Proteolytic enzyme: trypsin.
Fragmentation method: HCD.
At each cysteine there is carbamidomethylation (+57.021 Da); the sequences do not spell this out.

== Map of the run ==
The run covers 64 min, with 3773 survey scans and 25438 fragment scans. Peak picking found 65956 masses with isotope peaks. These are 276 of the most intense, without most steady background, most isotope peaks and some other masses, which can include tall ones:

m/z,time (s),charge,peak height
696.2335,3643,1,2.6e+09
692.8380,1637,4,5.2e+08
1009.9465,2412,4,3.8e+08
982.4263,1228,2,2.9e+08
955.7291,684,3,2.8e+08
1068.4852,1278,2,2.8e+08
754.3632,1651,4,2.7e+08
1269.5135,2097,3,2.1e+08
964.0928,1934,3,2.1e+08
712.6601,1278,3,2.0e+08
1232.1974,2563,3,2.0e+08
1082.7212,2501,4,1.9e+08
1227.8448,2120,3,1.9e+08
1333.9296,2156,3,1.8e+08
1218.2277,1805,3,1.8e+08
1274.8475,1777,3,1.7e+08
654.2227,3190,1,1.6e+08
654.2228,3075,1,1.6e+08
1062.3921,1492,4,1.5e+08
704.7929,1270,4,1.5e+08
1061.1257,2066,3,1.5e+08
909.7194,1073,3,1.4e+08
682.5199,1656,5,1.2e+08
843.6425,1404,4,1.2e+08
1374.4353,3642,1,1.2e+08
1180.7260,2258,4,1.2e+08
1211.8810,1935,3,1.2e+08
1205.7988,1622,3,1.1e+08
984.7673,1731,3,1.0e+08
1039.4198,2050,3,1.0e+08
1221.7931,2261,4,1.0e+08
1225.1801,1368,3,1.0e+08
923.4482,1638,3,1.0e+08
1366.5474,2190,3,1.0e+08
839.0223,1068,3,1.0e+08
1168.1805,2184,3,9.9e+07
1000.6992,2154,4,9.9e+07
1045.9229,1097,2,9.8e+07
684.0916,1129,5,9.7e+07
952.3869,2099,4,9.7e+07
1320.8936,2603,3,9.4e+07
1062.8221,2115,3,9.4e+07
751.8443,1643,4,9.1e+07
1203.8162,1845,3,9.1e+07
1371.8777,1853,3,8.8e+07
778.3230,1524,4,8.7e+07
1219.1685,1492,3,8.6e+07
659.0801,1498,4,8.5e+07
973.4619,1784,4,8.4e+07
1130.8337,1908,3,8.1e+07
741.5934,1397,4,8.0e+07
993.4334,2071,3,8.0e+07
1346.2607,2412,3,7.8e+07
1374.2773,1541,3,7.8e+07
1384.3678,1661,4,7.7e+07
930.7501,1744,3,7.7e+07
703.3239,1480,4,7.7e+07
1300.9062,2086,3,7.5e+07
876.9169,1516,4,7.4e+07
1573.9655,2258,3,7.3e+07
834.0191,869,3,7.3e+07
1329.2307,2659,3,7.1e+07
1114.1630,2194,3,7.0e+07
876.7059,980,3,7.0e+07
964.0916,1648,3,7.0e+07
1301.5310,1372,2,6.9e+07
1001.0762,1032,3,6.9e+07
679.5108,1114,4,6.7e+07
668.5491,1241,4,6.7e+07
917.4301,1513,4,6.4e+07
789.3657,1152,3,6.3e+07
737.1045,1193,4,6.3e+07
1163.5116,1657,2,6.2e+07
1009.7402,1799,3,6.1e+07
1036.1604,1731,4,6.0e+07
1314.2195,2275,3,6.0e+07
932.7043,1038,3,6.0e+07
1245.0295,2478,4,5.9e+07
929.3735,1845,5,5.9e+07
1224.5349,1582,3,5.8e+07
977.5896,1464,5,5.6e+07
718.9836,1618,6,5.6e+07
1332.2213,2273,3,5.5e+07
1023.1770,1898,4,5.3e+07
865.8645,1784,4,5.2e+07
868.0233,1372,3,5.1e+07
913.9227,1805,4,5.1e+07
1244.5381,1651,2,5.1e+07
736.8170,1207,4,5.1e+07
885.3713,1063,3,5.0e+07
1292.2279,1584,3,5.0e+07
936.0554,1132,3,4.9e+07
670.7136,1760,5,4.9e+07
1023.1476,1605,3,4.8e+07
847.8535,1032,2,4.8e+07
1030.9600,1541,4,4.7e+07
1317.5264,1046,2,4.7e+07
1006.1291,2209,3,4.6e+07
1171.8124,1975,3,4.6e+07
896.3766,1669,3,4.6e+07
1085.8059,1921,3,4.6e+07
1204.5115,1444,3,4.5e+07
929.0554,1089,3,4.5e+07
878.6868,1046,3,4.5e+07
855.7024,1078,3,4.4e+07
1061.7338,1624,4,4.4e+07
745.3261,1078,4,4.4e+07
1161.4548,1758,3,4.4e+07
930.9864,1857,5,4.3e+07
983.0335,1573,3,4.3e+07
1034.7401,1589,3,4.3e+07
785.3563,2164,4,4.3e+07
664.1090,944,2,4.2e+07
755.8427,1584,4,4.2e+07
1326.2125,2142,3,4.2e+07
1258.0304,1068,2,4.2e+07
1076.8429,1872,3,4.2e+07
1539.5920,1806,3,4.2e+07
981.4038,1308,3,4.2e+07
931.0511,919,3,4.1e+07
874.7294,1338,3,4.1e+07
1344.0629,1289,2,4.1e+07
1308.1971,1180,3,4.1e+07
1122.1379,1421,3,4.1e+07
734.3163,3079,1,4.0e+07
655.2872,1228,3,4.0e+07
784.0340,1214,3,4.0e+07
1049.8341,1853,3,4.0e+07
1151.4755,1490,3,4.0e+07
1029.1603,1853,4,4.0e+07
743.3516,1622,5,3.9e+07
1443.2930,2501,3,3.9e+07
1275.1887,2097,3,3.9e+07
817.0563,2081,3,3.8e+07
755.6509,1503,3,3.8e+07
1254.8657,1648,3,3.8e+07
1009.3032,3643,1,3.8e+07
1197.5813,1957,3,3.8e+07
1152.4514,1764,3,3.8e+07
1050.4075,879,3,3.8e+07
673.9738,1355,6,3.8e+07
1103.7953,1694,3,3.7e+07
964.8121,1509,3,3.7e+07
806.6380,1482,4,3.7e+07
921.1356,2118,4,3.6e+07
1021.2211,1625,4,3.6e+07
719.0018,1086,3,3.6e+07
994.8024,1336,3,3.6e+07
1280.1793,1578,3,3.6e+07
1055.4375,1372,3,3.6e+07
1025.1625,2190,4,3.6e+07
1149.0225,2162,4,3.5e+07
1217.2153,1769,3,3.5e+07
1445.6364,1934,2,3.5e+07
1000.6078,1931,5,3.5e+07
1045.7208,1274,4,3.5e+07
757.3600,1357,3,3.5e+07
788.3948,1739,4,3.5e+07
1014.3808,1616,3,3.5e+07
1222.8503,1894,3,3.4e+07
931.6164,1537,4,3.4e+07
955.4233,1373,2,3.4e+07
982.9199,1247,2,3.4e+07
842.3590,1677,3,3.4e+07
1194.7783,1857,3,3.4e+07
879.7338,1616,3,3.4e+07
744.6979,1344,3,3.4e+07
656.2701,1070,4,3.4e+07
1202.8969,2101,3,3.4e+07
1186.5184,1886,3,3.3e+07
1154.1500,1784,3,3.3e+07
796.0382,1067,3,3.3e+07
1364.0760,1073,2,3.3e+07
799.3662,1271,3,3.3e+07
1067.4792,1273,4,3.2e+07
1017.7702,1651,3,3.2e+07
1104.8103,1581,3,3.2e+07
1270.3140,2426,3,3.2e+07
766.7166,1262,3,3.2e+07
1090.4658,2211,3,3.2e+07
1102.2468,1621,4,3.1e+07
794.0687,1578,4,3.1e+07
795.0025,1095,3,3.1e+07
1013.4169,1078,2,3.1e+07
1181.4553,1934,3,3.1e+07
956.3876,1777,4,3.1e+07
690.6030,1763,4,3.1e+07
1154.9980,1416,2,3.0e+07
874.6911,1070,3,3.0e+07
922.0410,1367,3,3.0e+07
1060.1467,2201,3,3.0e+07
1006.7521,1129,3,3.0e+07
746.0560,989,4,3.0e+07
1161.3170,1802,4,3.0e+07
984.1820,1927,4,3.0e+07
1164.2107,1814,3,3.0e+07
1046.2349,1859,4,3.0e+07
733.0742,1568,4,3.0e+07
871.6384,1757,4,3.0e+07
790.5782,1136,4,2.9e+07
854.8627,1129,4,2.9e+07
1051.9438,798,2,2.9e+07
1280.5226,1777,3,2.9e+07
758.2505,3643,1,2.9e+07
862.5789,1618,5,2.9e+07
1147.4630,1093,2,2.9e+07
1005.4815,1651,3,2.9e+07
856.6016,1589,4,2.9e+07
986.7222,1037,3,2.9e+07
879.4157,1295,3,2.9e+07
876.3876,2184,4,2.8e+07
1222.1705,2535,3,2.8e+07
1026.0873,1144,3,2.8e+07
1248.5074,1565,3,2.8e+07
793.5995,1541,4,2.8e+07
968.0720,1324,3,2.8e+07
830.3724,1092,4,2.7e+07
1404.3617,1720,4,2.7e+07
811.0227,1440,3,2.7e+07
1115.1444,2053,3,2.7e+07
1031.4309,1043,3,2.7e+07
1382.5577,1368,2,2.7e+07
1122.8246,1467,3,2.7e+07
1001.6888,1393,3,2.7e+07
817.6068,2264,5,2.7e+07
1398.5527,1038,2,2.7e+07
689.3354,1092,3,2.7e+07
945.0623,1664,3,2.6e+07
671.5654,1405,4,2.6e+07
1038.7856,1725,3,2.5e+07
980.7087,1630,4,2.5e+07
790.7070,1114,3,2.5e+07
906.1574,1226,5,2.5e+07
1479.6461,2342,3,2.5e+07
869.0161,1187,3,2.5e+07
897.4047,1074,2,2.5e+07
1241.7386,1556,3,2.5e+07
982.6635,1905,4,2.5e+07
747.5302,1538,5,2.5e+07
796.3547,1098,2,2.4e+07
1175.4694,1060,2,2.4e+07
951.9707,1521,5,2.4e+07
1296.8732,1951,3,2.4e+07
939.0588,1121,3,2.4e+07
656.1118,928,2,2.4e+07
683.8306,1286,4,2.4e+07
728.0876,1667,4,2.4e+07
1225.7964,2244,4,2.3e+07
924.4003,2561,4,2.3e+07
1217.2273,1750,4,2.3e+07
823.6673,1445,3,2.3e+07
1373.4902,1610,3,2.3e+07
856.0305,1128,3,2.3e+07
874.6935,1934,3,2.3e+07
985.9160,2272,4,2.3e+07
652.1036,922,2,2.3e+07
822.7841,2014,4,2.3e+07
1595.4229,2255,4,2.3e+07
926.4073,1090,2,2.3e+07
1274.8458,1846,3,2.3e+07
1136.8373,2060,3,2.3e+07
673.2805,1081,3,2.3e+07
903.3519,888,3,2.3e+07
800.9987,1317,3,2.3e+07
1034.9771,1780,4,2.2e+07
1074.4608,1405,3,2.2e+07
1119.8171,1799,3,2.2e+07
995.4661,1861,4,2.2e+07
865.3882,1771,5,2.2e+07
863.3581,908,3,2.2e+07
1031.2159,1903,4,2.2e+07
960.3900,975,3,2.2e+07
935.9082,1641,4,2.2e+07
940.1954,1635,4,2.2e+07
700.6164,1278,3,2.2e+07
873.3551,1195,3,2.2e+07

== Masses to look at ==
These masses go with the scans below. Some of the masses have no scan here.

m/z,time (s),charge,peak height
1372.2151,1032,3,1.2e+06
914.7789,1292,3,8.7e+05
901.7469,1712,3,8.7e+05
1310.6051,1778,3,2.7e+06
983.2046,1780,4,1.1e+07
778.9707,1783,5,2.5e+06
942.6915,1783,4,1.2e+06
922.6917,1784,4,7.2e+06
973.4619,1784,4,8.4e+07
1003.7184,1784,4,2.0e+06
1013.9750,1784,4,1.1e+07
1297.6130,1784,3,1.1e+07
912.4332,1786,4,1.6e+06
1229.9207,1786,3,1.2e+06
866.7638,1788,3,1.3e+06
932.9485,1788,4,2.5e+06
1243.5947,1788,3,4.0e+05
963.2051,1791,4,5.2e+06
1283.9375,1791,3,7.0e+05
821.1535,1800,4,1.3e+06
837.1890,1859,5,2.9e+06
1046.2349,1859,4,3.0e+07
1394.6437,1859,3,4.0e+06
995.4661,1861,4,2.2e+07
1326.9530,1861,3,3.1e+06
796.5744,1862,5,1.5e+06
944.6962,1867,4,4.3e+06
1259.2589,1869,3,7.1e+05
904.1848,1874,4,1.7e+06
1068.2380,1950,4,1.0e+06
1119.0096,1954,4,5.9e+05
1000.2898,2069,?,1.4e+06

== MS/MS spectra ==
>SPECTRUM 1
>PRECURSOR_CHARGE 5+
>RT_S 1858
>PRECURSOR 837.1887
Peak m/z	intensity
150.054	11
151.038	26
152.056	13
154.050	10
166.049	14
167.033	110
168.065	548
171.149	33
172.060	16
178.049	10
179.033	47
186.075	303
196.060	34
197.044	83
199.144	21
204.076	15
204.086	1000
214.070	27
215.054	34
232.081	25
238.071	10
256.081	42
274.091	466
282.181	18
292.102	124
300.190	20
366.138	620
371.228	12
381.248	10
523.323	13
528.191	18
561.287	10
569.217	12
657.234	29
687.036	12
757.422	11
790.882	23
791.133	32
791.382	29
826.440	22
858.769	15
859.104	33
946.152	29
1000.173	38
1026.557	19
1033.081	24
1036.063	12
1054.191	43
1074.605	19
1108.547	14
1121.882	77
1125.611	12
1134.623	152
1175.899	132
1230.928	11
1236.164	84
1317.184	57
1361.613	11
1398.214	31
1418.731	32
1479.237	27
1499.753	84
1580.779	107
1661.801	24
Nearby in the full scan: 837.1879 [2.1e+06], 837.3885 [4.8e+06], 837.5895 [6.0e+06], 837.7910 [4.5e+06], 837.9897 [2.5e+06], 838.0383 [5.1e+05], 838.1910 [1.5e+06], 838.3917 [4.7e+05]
Candidate peptides:
* VVTVAALGTN(HexNAc5Hex5NeuAc1)ISIHKDEIGK (90%)
Annotated peaks: 168.065 (HexNAc-2H2O oxonium), 171.149 (a2), 186.075 (HexNAc-H2O oxonium), 199.144 (b2), 204.086 (HexNAc oxonium), 274.091 (NeuAc-H2O oxonium), 282.181 (b3-H2O), 292.102 (NeuAc oxonium), 300.190 (b3), 366.138 (HexHexNAc oxonium), 371.228 (internal-VTVA), 381.248 (b4-H2O), 523.323 (b6-H2O), 528.191 (Hex2HexNAc oxonium), 561.287 (y5), 657.234 (HexHexNAcNeuAc oxonium), 826.440 (y7), 1026.557 (y9), 1033.081 (Y0++), 1134.623 (Y1++), 1236.164 (Y2++), 1317.184 (Y3++), 1398.214 (Y4++), 1479.237 (Y5++)

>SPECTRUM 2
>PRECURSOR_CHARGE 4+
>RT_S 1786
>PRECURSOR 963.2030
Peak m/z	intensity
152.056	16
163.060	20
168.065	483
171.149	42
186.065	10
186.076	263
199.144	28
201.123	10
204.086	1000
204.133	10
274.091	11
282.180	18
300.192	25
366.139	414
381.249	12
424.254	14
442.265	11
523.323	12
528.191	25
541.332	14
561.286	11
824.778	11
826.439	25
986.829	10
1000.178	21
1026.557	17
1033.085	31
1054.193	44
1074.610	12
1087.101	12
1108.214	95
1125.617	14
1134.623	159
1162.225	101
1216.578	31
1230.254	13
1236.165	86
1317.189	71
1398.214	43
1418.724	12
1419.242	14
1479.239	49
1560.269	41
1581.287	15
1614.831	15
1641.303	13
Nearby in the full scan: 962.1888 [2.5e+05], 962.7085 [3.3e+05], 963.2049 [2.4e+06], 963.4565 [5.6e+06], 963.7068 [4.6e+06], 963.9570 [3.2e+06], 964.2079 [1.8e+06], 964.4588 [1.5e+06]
Candidate peptides:
* VVTVAALGTN(HexNAc4Hex6)ISIHKDEIGK (90%)
Annotated peaks: 168.065 (HexNAc-2H2O oxonium), 171.149 (a2), 186.076 (HexNAc-H2O oxonium), 199.144 (b2), 201.123 (internal-VT), 204.086 (HexNAc oxonium), 204.133 (y2), 282.180 (b3-H2O), 300.192 (b3), 366.139 (HexHexNAc oxonium), 381.249 (b4-H2O), 523.323 (b6-H2O), 528.191 (Hex2HexNAc oxonium), 541.332 (b6), 561.286 (y5), 826.439 (y7), 1026.557 (y9), 1033.085 (Y0++), 1134.623 (Y1++), 1236.165 (Y2++), 1317.189 (Y3++), 1398.214 (Y4++), 1479.239 (Y5++)

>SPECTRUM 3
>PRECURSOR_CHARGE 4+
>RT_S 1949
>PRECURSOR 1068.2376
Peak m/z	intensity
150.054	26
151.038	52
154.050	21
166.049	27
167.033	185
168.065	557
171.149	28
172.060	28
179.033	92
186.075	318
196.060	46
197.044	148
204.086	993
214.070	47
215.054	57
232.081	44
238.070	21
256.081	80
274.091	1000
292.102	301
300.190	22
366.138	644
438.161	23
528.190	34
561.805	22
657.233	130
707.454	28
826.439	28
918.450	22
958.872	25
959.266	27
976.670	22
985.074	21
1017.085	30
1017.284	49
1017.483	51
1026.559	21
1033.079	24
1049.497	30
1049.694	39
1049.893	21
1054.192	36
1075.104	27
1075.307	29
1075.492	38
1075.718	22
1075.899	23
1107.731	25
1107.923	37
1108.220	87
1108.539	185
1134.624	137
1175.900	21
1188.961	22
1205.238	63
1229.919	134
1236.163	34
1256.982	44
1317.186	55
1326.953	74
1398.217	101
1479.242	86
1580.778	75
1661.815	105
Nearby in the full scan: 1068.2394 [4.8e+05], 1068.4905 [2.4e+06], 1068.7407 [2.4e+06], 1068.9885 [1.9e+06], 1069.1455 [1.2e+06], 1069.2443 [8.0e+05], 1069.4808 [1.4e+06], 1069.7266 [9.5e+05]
Candidate peptides: unassigned

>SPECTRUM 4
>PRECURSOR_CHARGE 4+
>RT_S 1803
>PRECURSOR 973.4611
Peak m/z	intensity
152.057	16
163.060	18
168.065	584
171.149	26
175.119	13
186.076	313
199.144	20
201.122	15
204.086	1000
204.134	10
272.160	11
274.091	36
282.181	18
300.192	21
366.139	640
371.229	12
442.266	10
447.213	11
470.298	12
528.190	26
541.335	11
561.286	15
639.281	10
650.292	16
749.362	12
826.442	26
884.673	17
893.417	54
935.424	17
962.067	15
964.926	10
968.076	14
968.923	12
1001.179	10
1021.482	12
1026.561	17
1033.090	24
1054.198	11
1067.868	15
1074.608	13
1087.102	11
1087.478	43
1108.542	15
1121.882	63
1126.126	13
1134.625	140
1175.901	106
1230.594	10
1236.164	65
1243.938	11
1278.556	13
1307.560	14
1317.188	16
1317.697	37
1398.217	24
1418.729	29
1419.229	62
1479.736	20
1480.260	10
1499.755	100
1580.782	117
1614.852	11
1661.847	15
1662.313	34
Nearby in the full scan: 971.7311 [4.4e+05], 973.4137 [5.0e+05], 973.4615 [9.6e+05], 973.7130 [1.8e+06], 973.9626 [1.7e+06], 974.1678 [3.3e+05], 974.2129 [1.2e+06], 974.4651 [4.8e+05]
Candidate peptides:
* VVTVAALGTN(HexNAc5Hex5)ISIHKDEIGK (90%)
Annotated peaks: 168.065 (HexNAc-2H2O oxonium), 171.149 (a2), 186.076 (HexNAc-H2O oxonium), 199.144 (b2), 201.122 (internal-VT), 204.086 (HexNAc oxonium), 204.134 (y2), 272.160 (internal-TVA), 282.181 (b3-H2O), 300.192 (b3), 366.139 (HexHexNAc oxonium), 371.229 (internal-VTVA), 470.298 (b5), 528.190 (Hex2HexNAc oxonium), 541.335 (b6), 561.286 (y5), 826.442 (y7), 1026.561 (y9), 1033.090 (Y0++), 1134.625 (Y1++), 1236.164 (Y2++), 1317.188 (Y3++), 1317.697 (Y3++ isotope), 1398.217 (Y4++)

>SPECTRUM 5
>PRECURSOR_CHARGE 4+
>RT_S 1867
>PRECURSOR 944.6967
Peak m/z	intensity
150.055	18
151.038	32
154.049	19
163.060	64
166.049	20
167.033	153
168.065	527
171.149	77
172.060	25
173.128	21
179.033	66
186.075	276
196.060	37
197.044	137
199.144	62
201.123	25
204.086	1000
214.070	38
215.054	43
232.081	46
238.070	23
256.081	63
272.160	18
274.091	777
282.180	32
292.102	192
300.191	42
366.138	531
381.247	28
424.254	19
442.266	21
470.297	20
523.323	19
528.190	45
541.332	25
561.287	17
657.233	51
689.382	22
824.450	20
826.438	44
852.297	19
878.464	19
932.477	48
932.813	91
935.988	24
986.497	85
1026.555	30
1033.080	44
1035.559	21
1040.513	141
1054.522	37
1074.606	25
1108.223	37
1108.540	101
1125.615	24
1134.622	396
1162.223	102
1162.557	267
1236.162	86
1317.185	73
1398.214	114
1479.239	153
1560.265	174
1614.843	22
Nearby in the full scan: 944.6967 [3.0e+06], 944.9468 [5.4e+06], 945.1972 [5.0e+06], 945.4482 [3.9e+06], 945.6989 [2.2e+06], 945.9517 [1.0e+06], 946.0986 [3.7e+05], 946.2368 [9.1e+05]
Candidate peptides:
* VVTVAALGTN(HexNAc3Hex5NeuAc1)ISIHKDEIGK (90%)
Annotated peaks: 168.065 (HexNAc-2H2O oxonium), 171.149 (a2), 173.128 (internal-VT-CO), 186.075 (HexNAc-H2O oxonium), 199.144 (b2), 201.123 (internal-VT), 204.086 (HexNAc oxonium), 272.160 (internal-TVA), 274.091 (NeuAc-H2O oxonium), 282.180 (b3-H2O), 292.102 (NeuAc oxonium), 300.191 (b3), 366.138 (HexHexNAc oxonium), 381.247 (b4-H2O), 470.297 (b5), 523.323 (b6-H2O), 528.190 (Hex2HexNAc oxonium), 541.332 (b6), 561.287 (y5), 657.233 (HexHexNAcNeuAc oxonium), 689.382 (y6), 824.450 (Y2+++), 826.438 (y7), 878.464 (Y3+++), 932.477 (Y4+++), 932.813 (Y4+++ isotope), 986.497 (Y5+++), 1026.555 (y9), 1033.080 (Y0++), 1134.622 (Y1++), 1236.162 (Y2++), 1317.185 (Y3++), 1398.214 (Y4++), 1479.239 (Y5++)

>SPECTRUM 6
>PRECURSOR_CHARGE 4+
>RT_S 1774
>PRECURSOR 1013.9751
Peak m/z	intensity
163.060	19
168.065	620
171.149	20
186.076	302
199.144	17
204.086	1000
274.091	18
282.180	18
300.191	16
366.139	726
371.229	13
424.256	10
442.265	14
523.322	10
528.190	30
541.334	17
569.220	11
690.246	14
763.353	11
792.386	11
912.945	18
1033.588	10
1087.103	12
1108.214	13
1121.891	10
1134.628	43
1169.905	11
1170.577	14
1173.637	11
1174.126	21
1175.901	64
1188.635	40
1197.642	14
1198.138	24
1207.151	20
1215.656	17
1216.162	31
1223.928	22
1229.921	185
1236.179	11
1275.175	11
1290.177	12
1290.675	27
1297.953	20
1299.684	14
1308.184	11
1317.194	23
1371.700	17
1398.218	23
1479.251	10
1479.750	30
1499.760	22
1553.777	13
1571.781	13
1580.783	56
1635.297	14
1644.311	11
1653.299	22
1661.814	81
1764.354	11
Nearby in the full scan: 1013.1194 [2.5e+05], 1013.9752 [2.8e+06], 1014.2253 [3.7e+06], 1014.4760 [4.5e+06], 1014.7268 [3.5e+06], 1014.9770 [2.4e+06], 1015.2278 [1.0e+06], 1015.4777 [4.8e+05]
Candidate peptides: unassigned

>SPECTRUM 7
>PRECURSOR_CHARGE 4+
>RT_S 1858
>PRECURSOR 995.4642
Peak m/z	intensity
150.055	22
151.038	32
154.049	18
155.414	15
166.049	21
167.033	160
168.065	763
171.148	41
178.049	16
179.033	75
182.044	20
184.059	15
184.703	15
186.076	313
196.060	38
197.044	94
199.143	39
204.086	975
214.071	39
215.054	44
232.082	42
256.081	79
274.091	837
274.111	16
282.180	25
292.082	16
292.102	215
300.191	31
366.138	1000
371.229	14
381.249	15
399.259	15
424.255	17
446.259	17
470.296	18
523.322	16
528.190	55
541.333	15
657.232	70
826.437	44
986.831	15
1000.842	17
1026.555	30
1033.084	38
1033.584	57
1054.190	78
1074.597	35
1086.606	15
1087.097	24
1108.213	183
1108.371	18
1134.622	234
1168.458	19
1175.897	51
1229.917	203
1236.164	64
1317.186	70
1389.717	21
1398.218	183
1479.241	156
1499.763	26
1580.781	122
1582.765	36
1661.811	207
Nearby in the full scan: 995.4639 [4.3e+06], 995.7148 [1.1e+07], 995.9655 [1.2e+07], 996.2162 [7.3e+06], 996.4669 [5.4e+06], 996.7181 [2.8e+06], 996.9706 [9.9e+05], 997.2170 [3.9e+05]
Candidate peptides:
* VVTVAALGTN(HexNAc4Hex5NeuAc1)ISIHKDEIGK (90%)
Annotated peaks: 168.065 (HexNAc-2H2O oxonium), 171.148 (a2), 186.076 (HexNAc-H2O oxonium), 199.143 (b2), 204.086 (HexNAc oxonium), 274.091 (NeuAc-H2O oxonium), 282.180 (b3-H2O), 292.102 (NeuAc oxonium), 300.191 (b3), 366.138 (HexHexNAc oxonium), 371.229 (internal-VTVA), 381.249 (b4-H2O), 399.259 (b4), 446.259 (y4), 470.296 (b5), 523.322 (b6-H2O), 528.190 (Hex2HexNAc oxonium), 541.333 (b6), 657.232 (HexHexNAcNeuAc oxonium), 826.437 (y7), 1026.555 (y9), 1033.084 (Y0++), 1033.584 (Y0++ isotope), 1134.622 (Y1++), 1236.164 (Y2++), 1317.186 (Y3++), 1398.218 (Y4++), 1479.241 (Y5++)

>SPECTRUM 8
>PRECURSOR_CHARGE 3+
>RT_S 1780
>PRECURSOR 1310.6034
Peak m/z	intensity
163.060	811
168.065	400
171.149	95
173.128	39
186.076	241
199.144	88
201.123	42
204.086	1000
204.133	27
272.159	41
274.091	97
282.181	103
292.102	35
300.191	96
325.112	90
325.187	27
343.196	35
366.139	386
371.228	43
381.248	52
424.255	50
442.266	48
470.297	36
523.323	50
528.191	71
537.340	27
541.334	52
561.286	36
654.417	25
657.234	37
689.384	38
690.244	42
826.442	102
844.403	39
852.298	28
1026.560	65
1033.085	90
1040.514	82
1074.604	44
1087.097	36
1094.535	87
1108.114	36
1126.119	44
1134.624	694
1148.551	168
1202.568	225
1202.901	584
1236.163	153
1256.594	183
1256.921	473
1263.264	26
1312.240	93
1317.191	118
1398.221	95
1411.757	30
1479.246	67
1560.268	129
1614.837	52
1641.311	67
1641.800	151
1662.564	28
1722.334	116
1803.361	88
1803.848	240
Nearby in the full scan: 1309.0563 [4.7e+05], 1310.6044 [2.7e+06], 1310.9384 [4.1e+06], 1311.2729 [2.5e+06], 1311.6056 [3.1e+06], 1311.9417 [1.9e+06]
Candidate peptides:
* VVTVAALGTNISIHKDEIGK carrying about 1865 Da of N-glycan of unsettled composition (90%)
Annotated peaks: 168.065 (HexNAc-2H2O oxonium), 171.149 (a2), 173.128 (internal-VT-CO), 186.076 (HexNAc-H2O oxonium), 199.144 (b2), 201.123 (internal-VT), 204.086 (HexNAc oxonium), 204.133 (y2), 272.159 (internal-TVA), 282.181 (b3-H2O), 300.191 (b3), 343.196 (internal-TVAA), 366.139 (HexHexNAc oxonium), 371.228 (internal-VTVA), 381.248 (b4-H2O), 470.297 (b5), 523.323 (b6-H2O), 528.191 (Hex2HexNAc oxonium), 541.334 (b6), 561.286 (y5), 654.417 (b7), 689.384 (y6), 826.442 (y7), 1026.560 (y9), 1033.085 (Y0++), 1134.624 (Y1++), 1236.163 (Y2++), 1317.191 (Y3++), 1398.221 (Y4++), 1411.757 (y13), 1479.246 (Y5++)

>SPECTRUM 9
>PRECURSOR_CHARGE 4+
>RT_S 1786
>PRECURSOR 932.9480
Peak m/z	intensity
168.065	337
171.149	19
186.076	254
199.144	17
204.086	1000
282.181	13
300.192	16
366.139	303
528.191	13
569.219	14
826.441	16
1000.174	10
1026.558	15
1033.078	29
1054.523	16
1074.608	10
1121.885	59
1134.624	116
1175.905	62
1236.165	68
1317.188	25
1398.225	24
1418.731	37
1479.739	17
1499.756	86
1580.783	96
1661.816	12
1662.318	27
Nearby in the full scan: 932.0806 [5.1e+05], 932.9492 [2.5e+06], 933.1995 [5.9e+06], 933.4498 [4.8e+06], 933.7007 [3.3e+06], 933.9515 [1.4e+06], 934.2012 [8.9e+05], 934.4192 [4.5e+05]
Candidate peptides:
* VVTVAALGTN(HexNAc5Hex4)ISIHKDEIGK (90%)
Annotated peaks: 168.065 (HexNAc-2H2O oxonium), 171.149 (a2), 186.076 (HexNAc-H2O oxonium), 199.144 (b2), 204.086 (HexNAc oxonium), 282.181 (b3-H2O), 300.192 (b3), 366.139 (HexHexNAc oxonium), 528.191 (Hex2HexNAc oxonium), 826.441 (y7), 1026.558 (y9), 1033.078 (Y0++), 1134.624 (Y1++), 1236.165 (Y2++), 1317.188 (Y3++), 1398.225 (Y4++)

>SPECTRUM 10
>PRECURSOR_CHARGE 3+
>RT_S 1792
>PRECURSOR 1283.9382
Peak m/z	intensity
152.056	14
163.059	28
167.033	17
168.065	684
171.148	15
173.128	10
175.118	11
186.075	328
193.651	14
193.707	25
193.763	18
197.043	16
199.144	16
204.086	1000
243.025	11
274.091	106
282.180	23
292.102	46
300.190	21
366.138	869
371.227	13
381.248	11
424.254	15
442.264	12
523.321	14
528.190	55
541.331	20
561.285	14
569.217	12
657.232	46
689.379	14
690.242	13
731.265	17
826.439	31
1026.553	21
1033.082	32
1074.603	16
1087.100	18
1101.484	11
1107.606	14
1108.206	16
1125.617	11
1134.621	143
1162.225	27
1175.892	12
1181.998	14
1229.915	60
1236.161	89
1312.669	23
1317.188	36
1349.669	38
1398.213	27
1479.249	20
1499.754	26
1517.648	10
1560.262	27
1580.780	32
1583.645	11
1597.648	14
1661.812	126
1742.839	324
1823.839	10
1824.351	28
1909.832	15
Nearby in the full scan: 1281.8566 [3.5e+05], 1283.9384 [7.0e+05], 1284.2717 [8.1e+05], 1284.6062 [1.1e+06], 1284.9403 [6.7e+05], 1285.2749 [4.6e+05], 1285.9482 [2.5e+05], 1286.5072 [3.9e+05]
Candidate peptides:
* VVTVAALGTNISIHKDEIGK, glycosylated (about 1785 Da of glycan, composition uncertain) (90%)
Annotated peaks: 168.065 (HexNAc-2H2O oxonium), 171.148 (a2), 186.075 (HexNAc-H2O oxonium), 199.144 (b2), 204.086 (HexNAc oxonium), 282.180 (b3-H2O), 300.190 (b3), 366.138 (HexHexNAc oxonium), 371.227 (internal-VTVA), 381.248 (b4-H2O), 523.321 (b6-H2O), 528.190 (Hex2HexNAc oxonium), 541.331 (b6), 561.285 (y5), 689.379 (y6), 826.439 (y7), 1026.553 (y9), 1033.082 (Y0++), 1134.621 (Y1++), 1236.161 (Y2++), 1317.188 (Y3++), 1398.213 (Y4++), 1479.249 (Y5++)

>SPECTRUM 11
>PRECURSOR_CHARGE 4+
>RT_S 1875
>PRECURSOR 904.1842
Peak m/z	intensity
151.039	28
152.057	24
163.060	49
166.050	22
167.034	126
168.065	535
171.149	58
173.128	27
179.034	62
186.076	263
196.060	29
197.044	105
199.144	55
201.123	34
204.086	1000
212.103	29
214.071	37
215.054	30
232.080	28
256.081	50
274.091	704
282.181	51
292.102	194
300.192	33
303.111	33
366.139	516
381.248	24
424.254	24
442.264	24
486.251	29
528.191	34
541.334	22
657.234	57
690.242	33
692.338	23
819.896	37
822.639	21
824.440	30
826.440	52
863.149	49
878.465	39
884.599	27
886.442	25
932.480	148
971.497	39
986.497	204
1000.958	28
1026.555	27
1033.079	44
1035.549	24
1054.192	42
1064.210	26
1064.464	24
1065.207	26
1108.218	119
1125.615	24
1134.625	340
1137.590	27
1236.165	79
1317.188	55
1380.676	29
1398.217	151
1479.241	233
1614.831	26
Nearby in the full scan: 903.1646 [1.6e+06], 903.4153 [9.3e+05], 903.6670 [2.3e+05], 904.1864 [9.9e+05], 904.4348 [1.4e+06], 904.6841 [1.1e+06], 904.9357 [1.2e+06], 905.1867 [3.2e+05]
Candidate peptides:
* VVTVAALGTN(HexNAc3Hex4NeuAc1)ISIHKDEIGK (90%)
Annotated peaks: 168.065 (HexNAc-2H2O oxonium), 171.149 (a2), 173.128 (internal-VT-CO), 186.076 (HexNAc-H2O oxonium), 199.144 (b2), 201.123 (internal-VT), 204.086 (HexNAc oxonium), 274.091 (NeuAc-H2O oxonium), 282.181 (b3-H2O), 292.102 (NeuAc oxonium), 300.192 (b3), 366.139 (HexHexNAc oxonium), 381.248 (b4-H2O), 528.191 (Hex2HexNAc oxonium), 541.334 (b6), 657.234 (HexHexNAcNeuAc oxonium), 824.440 (Y2+++), 826.440 (y7), 878.465 (Y3+++), 932.480 (Y4+++), 986.497 (Y5+++), 1026.555 (y9), 1033.079 (Y0++), 1134.625 (Y1++), 1236.165 (Y2++), 1317.188 (Y3++), 1398.217 (Y4++), 1479.241 (Y5++)

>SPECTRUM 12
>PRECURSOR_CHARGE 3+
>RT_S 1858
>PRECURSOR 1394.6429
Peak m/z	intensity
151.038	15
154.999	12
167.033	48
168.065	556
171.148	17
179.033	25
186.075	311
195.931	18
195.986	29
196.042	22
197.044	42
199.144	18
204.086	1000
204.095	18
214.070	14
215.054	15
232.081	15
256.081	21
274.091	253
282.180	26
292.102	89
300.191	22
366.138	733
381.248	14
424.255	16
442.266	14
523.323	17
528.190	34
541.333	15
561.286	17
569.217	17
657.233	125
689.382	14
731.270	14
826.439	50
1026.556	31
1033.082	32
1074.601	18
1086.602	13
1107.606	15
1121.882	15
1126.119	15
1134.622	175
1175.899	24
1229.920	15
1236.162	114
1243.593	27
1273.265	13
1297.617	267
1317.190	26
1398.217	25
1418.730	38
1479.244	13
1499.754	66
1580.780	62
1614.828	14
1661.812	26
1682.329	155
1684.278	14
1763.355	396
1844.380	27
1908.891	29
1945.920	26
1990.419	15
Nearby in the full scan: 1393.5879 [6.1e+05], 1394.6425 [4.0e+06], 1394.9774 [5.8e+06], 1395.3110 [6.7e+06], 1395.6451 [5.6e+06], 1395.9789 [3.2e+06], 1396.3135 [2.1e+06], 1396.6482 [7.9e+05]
Candidate peptides:
* VVTVAALGTN(HexNAc5Hex5NeuAc1)ISIHKDEIGK (90%)
Annotated peaks: 168.065 (HexNAc-2H2O oxonium), 171.148 (a2), 186.075 (HexNAc-H2O oxonium), 199.144 (b2), 204.086 (HexNAc oxonium), 274.091 (NeuAc-H2O oxonium), 282.180 (b3-H2O), 292.102 (NeuAc oxonium), 300.191 (b3), 366.138 (HexHexNAc oxonium), 381.248 (b4-H2O), 523.323 (b6-H2O), 528.190 (Hex2HexNAc oxonium), 541.333 (b6), 561.286 (y5), 657.233 (HexHexNAcNeuAc oxonium), 689.382 (y6), 826.439 (y7), 1026.556 (y9), 1033.082 (Y0++), 1134.622 (Y1++), 1236.162 (Y2++), 1317.190 (Y3++), 1398.217 (Y4++), 1479.244 (Y5++)

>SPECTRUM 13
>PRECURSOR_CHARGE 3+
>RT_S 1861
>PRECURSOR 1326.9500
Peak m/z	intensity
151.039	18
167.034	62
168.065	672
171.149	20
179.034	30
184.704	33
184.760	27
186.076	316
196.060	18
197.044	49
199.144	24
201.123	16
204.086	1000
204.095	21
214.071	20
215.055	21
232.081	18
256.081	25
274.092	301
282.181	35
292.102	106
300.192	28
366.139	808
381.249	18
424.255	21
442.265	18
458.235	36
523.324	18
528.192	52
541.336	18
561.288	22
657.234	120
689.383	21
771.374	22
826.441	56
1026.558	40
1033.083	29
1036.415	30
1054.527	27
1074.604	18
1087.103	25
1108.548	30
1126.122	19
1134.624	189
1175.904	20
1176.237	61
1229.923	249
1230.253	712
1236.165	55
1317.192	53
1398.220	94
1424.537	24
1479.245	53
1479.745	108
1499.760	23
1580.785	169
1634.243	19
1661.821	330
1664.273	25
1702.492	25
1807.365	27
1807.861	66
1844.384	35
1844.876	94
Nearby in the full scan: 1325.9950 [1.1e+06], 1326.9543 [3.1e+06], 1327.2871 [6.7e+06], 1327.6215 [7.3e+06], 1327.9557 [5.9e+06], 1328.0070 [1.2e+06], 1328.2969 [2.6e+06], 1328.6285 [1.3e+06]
Candidate peptides:
* VVTVAALGTN(HexNAc4Hex5NeuAc1)ISIHKDEIGK (90%)
Annotated peaks: 168.065 (HexNAc-2H2O oxonium), 171.149 (a2), 186.076 (HexNAc-H2O oxonium), 199.144 (b2), 201.123 (internal-VT), 204.086 (HexNAc oxonium), 274.092 (NeuAc-H2O oxonium), 282.181 (b3-H2O), 292.102 (NeuAc oxonium), 300.192 (b3), 366.139 (HexHexNAc oxonium), 381.249 (b4-H2O), 523.324 (b6-H2O), 528.192 (Hex2HexNAc oxonium), 541.336 (b6), 561.288 (y5), 657.234 (HexHexNAcNeuAc oxonium), 689.383 (y6), 826.441 (y7), 1026.558 (y9), 1033.083 (Y0++), 1134.624 (Y1++), 1236.165 (Y2++), 1317.192 (Y3++), 1398.220 (Y4++), 1479.245 (Y5++), 1479.745 (Y5++ isotope)

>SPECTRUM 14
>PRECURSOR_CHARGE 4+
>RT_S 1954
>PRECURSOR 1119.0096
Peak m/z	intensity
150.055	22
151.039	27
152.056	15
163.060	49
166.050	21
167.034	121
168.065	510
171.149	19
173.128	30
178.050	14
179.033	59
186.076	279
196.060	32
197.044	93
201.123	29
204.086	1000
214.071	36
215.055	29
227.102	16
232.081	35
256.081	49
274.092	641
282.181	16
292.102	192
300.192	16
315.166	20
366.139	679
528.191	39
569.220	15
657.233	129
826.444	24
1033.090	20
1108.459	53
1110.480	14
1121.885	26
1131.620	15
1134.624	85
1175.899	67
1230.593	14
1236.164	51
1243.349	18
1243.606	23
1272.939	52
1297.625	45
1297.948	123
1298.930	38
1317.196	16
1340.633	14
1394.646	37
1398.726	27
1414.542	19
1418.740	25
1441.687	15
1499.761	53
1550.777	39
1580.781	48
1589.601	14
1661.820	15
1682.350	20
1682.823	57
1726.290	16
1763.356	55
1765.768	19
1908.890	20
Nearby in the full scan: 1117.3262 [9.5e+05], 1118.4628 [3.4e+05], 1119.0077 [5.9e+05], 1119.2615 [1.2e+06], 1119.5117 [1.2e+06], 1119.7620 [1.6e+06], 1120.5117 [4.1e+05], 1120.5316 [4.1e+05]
Candidate peptides: no confident match

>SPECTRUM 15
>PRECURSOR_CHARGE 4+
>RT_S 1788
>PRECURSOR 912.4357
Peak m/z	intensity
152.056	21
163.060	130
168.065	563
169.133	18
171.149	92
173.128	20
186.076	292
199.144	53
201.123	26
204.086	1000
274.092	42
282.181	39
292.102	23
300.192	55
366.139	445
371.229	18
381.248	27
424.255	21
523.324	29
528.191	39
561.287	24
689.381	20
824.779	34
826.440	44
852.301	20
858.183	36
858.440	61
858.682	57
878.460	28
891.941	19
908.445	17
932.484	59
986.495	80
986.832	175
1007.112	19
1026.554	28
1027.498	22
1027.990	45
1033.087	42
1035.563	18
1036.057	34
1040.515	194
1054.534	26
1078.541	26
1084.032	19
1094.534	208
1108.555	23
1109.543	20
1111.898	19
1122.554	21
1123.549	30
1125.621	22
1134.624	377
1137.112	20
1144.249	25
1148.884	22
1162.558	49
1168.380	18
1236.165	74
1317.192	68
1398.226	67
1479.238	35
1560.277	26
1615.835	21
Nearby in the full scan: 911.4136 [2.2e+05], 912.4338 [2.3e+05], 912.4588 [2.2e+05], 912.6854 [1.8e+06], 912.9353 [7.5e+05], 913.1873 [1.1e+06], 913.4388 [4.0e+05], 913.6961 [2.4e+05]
Candidate peptides:
* VVTVAALGTNISIHKDEIGK carrying about 1582 Da of N-glycan of unsettled composition (90%)
Annotated peaks: 168.065 (HexNAc-2H2O oxonium), 171.149 (a2), 173.128 (internal-VT-CO), 186.076 (HexNAc-H2O oxonium), 199.144 (b2), 201.123 (internal-VT), 204.086 (HexNAc oxonium), 282.181 (b3-H2O), 300.192 (b3), 366.139 (HexHexNAc oxonium), 371.229 (internal-VTVA), 381.248 (b4-H2O), 523.324 (b6-H2O), 528.191 (Hex2HexNAc oxonium), 561.287 (y5), 689.381 (y6), 826.440 (y7), 878.460 (Y3+++), 932.484 (Y4+++), 986.495 (Y5+++), 986.832 (Y5+++ isotope), 1026.554 (y9), 1033.087 (Y0++), 1134.624 (Y1++), 1236.165 (Y2++), 1317.192 (Y3++), 1398.226 (Y4++), 1479.238 (Y5++)

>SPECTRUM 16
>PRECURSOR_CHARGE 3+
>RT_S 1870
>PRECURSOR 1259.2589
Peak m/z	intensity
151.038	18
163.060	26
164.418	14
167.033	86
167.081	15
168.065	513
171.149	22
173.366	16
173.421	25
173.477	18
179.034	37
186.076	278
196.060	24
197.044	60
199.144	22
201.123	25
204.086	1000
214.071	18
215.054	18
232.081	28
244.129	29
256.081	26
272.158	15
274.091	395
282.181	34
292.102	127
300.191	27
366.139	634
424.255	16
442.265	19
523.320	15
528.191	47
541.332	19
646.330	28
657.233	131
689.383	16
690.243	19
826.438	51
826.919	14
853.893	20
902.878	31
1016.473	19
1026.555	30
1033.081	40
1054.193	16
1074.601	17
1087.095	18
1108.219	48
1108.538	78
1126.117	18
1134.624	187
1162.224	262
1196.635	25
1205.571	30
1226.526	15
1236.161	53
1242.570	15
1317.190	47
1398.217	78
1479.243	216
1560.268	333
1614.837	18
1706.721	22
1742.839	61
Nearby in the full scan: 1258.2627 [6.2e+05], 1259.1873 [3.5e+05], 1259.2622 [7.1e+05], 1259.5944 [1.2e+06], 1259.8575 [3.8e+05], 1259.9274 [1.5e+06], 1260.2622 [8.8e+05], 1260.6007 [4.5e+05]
Candidate peptides:
* VVTVAALGTN(HexNAc3Hex5NeuAc1)ISIHKDEIGK (90%)
Annotated peaks: 168.065 (HexNAc-2H2O oxonium), 171.149 (a2), 186.076 (HexNAc-H2O oxonium), 199.144 (b2), 201.123 (internal-VT), 204.086 (HexNAc oxonium), 244.129 (internal-KD), 272.158 (internal-TVA), 274.091 (NeuAc-H2O oxonium), 282.181 (b3-H2O), 292.102 (NeuAc oxonium), 300.191 (b3), 366.139 (HexHexNAc oxonium), 523.320 (b6-H2O), 528.191 (Hex2HexNAc oxonium), 541.332 (b6), 657.233 (HexHexNAcNeuAc oxonium), 689.383 (y6), 826.438 (y7), 1026.555 (y9), 1033.081 (Y0++), 1134.624 (Y1++), 1236.161 (Y2++), 1317.190 (Y3++), 1398.217 (Y4++), 1479.243 (Y5++)

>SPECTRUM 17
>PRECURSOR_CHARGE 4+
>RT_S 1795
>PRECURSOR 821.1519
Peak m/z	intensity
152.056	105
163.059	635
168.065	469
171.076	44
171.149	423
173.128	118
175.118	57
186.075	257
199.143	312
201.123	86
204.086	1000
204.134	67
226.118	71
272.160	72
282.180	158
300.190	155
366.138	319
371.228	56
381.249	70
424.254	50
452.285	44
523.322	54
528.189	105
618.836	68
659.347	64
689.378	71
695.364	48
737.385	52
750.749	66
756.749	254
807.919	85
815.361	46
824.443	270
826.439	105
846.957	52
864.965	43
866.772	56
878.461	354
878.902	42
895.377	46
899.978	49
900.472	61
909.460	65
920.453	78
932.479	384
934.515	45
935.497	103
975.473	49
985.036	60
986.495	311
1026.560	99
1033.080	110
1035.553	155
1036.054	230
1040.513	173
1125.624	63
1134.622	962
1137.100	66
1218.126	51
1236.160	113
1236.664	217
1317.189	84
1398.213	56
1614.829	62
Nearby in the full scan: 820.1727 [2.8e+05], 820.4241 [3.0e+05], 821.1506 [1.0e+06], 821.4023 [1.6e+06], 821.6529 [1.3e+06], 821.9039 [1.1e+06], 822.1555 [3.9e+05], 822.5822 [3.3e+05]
Candidate peptides:
* VVTVAALGTN(HexNAc2Hex5)ISIHKDEIGK (90%)
Annotated peaks: 168.065 (HexNAc-2H2O oxonium), 171.149 (a2), 173.128 (internal-VT-CO), 186.075 (HexNAc-H2O oxonium), 199.143 (b2), 201.123 (internal-VT), 204.086 (HexNAc oxonium), 204.134 (y2), 272.160 (internal-TVA), 282.180 (b3-H2O), 300.190 (b3), 366.138 (HexHexNAc oxonium), 371.228 (internal-VTVA), 381.249 (b4-H2O), 452.285 (b5-H2O), 523.322 (b6-H2O), 528.189 (Hex2HexNAc oxonium), 618.836 (y11-NH3++), 689.378 (y6), 756.749 (Y1+++), 824.443 (Y2+++), 826.439 (y7), 878.461 (Y3+++), 932.479 (Y4+++), 986.495 (Y5+++), 1026.560 (y9), 1033.080 (Y0++), 1134.622 (Y1++), 1236.160 (Y2++), 1236.664 (y11-NH3), 1317.189 (Y3++), 1398.213 (Y4++)

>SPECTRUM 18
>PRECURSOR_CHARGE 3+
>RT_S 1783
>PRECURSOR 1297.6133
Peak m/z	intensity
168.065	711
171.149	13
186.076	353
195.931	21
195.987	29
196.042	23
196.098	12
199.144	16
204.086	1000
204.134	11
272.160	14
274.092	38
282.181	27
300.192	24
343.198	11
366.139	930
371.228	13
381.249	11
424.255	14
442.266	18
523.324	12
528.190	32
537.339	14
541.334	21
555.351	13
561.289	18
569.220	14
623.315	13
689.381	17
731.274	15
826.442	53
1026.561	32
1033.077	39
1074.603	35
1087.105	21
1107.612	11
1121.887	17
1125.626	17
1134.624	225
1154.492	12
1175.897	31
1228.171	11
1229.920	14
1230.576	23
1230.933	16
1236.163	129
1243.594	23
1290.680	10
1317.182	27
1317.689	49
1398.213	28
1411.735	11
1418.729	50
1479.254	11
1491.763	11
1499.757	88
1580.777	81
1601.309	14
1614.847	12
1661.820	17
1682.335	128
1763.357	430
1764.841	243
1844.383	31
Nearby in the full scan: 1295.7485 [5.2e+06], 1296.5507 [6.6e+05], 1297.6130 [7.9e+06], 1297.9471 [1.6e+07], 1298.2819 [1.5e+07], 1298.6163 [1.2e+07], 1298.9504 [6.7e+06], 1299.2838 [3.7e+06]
Candidate peptides:
* VVTVAALGTNISIHKDEIGK carrying about 1826 Da of N-glycan of unsettled composition (90%)
Annotated peaks: 168.065 (HexNAc-2H2O oxonium), 171.149 (a2), 186.076 (HexNAc-H2O oxonium), 199.144 (b2), 204.086 (HexNAc oxonium), 204.134 (y2), 272.160 (internal-TVA), 282.181 (b3-H2O), 300.192 (b3), 343.198 (internal-TVAA), 366.139 (HexHexNAc oxonium), 371.228 (internal-VTVA), 381.249 (b4-H2O), 523.324 (b6-H2O), 528.190 (Hex2HexNAc oxonium), 541.334 (b6), 561.289 (y5), 689.381 (y6), 826.442 (y7), 1026.561 (y9), 1033.077 (Y0++), 1134.624 (Y1++), 1236.163 (Y2++), 1317.182 (Y3++), 1317.689 (Y3++ isotope), 1398.213 (Y4++), 1479.254 (Y5++)

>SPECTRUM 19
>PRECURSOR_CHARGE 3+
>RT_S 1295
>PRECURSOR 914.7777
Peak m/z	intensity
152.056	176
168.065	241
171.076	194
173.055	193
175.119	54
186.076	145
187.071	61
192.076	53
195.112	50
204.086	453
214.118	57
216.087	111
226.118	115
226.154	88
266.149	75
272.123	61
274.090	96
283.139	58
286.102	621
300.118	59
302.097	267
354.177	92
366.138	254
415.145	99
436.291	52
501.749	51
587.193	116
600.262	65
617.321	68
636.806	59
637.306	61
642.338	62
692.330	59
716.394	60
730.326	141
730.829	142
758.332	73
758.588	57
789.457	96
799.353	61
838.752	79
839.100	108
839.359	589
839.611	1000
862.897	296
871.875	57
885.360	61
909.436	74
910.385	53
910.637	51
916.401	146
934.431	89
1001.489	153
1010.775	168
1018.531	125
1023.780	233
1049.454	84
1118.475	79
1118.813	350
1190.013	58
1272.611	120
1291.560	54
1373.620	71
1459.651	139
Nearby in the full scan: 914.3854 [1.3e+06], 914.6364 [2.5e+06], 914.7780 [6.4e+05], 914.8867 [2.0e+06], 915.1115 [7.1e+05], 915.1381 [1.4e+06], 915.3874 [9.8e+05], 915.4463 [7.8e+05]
Candidate peptides:
* NDPKPLPQQPPAPANQDQNSSQNTR (90%)
Annotated peaks: 175.119 (y1), 642.338 (b12++), 692.330 (y6), 730.326 (y13++), 730.829 (y13++ isotope), 862.897 (y16++), 934.431 (y8), 1018.531 (b9), 1049.454 (y9), 1291.560 (y11), 1459.651 (y13)

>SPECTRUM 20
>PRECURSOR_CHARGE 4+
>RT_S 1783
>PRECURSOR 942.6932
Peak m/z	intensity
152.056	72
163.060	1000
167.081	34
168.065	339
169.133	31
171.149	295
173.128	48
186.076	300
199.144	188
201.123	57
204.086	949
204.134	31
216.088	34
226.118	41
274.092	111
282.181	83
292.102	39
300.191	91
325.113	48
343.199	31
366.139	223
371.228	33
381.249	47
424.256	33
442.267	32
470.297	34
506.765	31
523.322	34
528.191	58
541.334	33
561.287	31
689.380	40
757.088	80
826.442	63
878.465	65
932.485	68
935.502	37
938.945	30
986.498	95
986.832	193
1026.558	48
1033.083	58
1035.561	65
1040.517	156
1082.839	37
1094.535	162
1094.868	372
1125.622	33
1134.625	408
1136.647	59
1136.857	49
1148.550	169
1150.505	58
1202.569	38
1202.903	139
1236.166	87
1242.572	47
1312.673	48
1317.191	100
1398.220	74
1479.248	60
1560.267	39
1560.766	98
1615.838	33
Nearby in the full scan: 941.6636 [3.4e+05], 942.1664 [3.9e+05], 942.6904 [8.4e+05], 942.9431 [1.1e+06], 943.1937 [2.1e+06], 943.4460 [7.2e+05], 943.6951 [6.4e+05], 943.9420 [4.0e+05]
Candidate peptides:
* VVTVAALGTNISIHKDEIGK plus an N-glycan near 1703 Da; its composition is open (90%)
Annotated peaks: 168.065 (HexNAc-2H2O oxonium), 171.149 (a2), 173.128 (internal-VT-CO), 186.076 (HexNAc-H2O oxonium), 199.144 (b2), 201.123 (internal-VT), 204.086 (HexNAc oxonium), 204.134 (y2), 282.181 (b3-H2O), 300.191 (b3), 343.199 (internal-TVAA), 366.139 (HexHexNAc oxonium), 371.228 (internal-VTVA), 381.249 (b4-H2O), 470.297 (b5), 523.322 (b6-H2O), 528.191 (Hex2HexNAc oxonium), 541.334 (b6), 561.287 (y5), 689.380 (y6), 826.442 (y7), 878.465 (Y3+++), 932.485 (Y4+++), 986.498 (Y5+++), 986.832 (Y5+++ isotope), 1026.558 (y9), 1033.083 (Y0++), 1134.625 (Y1++), 1236.166 (Y2++), 1317.191 (Y3++), 1398.220 (Y4++), 1479.248 (Y5++)

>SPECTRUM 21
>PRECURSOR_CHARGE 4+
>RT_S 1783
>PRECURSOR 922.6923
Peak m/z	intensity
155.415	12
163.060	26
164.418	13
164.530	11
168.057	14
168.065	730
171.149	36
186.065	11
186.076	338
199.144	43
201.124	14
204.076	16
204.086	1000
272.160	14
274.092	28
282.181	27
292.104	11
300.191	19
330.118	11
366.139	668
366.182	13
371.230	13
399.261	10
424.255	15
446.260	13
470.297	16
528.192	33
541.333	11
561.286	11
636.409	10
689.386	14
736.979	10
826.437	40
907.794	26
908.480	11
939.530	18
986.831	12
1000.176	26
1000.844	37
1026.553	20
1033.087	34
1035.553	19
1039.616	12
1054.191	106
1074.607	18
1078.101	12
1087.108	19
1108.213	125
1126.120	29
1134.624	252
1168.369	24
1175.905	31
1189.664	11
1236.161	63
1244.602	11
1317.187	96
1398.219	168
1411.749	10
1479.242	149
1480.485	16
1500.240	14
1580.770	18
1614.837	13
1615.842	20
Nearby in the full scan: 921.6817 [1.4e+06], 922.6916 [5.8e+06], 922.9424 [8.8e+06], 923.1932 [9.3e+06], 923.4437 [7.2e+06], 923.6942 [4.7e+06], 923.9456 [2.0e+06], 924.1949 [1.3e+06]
Candidate peptides:
* VVTVAALGTNISIHKDEIGK carrying about 1623 Da of N-glycan of unsettled composition (90%)
Annotated peaks: 168.065 (HexNAc-2H2O oxonium), 171.149 (a2), 186.076 (HexNAc-H2O oxonium), 199.144 (b2), 201.124 (internal-VT), 204.086 (HexNAc oxonium), 272.160 (internal-TVA), 282.181 (b3-H2O), 300.191 (b3), 366.139 (HexHexNAc oxonium), 371.230 (internal-VTVA), 399.261 (b4), 446.260 (y4), 470.297 (b5), 528.192 (Hex2HexNAc oxonium), 541.333 (b6), 561.286 (y5), 636.409 (b7-H2O), 689.386 (y6), 826.437 (y7), 939.530 (y8), 1026.553 (y9), 1033.087 (Y0++), 1039.616 (b11), 1134.624 (Y1++), 1236.161 (Y2++), 1317.187 (Y3++), 1398.219 (Y4++), 1411.749 (y13), 1479.242 (Y5++)

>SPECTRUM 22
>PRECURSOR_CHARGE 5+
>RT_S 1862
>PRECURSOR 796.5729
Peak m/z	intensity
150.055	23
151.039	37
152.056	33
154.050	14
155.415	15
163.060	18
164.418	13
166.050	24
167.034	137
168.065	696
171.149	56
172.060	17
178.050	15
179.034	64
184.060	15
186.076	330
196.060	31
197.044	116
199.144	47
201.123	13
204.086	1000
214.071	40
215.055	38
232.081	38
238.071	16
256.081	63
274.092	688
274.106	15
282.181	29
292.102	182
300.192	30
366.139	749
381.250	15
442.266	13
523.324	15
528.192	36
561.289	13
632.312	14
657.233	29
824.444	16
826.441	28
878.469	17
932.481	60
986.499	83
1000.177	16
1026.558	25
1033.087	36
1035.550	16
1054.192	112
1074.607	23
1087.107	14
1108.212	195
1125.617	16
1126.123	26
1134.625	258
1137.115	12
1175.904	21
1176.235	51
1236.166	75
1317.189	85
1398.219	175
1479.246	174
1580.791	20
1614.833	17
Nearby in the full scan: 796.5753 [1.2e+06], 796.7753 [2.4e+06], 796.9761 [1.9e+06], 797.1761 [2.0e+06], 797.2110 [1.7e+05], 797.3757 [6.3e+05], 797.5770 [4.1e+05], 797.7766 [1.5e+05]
Candidate peptides:
* VVTVAALGTN(HexNAc4Hex5NeuAc1)ISIHKDEIGK (90%)
Annotated peaks: 168.065 (HexNAc-2H2O oxonium), 171.149 (a2), 186.076 (HexNAc-H2O oxonium), 199.144 (b2), 201.123 (internal-VT), 204.086 (HexNAc oxonium), 274.092 (NeuAc-H2O oxonium), 282.181 (b3-H2O), 292.102 (NeuAc oxonium), 300.192 (b3), 366.139 (HexHexNAc oxonium), 381.250 (b4-H2O), 523.324 (b6-H2O), 528.192 (Hex2HexNAc oxonium), 561.289 (y5), 657.233 (HexHexNAcNeuAc oxonium), 824.444 (Y2+++), 826.441 (y7), 878.469 (Y3+++), 932.481 (Y4+++), 986.499 (Y5+++), 1026.558 (y9), 1033.087 (Y0++), 1134.625 (Y1++), 1236.166 (Y2++), 1317.189 (Y3++), 1398.219 (Y4++), 1479.246 (Y5++)

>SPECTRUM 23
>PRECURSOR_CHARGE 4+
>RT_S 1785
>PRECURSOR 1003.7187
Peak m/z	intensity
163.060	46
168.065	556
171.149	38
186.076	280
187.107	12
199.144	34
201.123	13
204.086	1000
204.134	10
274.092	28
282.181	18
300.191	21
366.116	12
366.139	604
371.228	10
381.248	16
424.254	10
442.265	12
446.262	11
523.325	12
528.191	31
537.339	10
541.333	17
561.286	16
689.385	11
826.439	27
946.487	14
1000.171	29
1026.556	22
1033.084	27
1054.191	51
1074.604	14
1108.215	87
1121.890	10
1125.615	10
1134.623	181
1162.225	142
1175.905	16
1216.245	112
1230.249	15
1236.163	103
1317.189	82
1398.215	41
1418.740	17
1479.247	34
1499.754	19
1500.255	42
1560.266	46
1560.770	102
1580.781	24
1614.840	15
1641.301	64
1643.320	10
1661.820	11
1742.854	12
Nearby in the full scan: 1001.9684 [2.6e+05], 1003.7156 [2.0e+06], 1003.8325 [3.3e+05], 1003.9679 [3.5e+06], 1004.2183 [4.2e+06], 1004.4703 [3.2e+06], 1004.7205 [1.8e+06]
Candidate peptides:
* VVTVAALGTN(HexNAc4Hex7)ISIHKDEIGK (90%)
Annotated peaks: 168.065 (HexNAc-2H2O oxonium), 171.149 (a2), 186.076 (HexNAc-H2O oxonium), 187.107 (y2-NH3), 199.144 (b2), 201.123 (internal-VT), 204.086 (HexNAc oxonium), 204.134 (y2), 282.181 (b3-H2O), 300.191 (b3), 366.139 (HexHexNAc oxonium), 371.228 (internal-VTVA), 381.248 (b4-H2O), 446.262 (y4), 523.325 (b6-H2O), 528.191 (Hex2HexNAc oxonium), 541.333 (b6), 561.286 (y5), 689.385 (y6), 826.439 (y7), 1026.556 (y9), 1033.084 (Y0++), 1134.623 (Y1++), 1236.163 (Y2++), 1317.189 (Y3++), 1398.215 (Y4++), 1479.247 (Y5++)

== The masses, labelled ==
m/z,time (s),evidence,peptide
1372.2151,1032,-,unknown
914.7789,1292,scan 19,NDPKPLPQQPPAPANQDQNSSQNTR
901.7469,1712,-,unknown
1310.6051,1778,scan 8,"VVTVAALGTNISIHKDEIGK with an N-glycan of about 1865 Da, composition not settled"
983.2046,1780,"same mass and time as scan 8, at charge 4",VVTVAALGTNISIHKDEIGK plus an N-glycan near 1865 Da; its composition is open
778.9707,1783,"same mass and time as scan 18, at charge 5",VVTVAALGTNISIHKDEIGK carrying about 1826 Da of N-glycan of unsettled composition
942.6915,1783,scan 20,"VVTVAALGTNISIHKDEIGK with an N-glycan of about 1703 Da, composition not settled"
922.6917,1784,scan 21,"VVTVAALGTNISIHKDEIGK, glycosylated (about 1623 Da of glycan, composition uncertain)"
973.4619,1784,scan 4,VVTVAALGTN(HexNAc5Hex5)ISIHKDEIGK
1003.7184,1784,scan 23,VVTVAALGTN(HexNAc4Hex7)ISIHKDEIGK
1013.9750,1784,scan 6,unknown
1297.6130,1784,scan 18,"VVTVAALGTNISIHKDEIGK, glycosylated (about 1826 Da of glycan, composition uncertain)"
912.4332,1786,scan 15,VVTVAALGTNISIHKDEIGK plus an N-glycan near 1582 Da; its composition is open
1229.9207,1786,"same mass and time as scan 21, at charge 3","VVTVAALGTNISIHKDEIGK with an N-glycan of about 1623 Da, composition not settled"
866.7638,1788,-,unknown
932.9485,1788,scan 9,VVTVAALGTN(HexNAc5Hex4)ISIHKDEIGK
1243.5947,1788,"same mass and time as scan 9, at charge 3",VVTVAALGTN(HexNAc5Hex4)ISIHKDEIGK
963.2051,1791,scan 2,VVTVAALGTN(HexNAc4Hex6)ISIHKDEIGK
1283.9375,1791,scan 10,VVTVAALGTNISIHKDEIGK carrying about 1785 Da of N-glycan of unsettled composition
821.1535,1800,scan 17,VVTVAALGTN(HexNAc2Hex5)ISIHKDEIGK
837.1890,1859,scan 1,VVTVAALGTN(HexNAc5Hex5NeuAc1)ISIHKDEIGK
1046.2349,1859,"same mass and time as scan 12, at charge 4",VVTVAALGTN(HexNAc5Hex5NeuAc1)ISIHKDEIGK
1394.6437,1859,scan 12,VVTVAALGTN(HexNAc5Hex5NeuAc1)ISIHKDEIGK
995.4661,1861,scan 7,VVTVAALGTN(HexNAc4Hex5NeuAc1)ISIHKDEIGK
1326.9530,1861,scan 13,VVTVAALGTN(HexNAc4Hex5NeuAc1)ISIHKDEIGK
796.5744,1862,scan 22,VVTVAALGTN(HexNAc4Hex5NeuAc1)ISIHKDEIGK
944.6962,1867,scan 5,VVTVAALGTN(HexNAc3Hex5NeuAc1)ISIHKDEIGK
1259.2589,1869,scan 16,VVTVAALGTN(HexNAc3Hex5NeuAc1)ISIHKDEIGK
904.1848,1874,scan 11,VVTVAALGTN(HexNAc3Hex4NeuAc1)ISIHKDEIGK
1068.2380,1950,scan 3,unknown
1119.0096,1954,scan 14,unknown
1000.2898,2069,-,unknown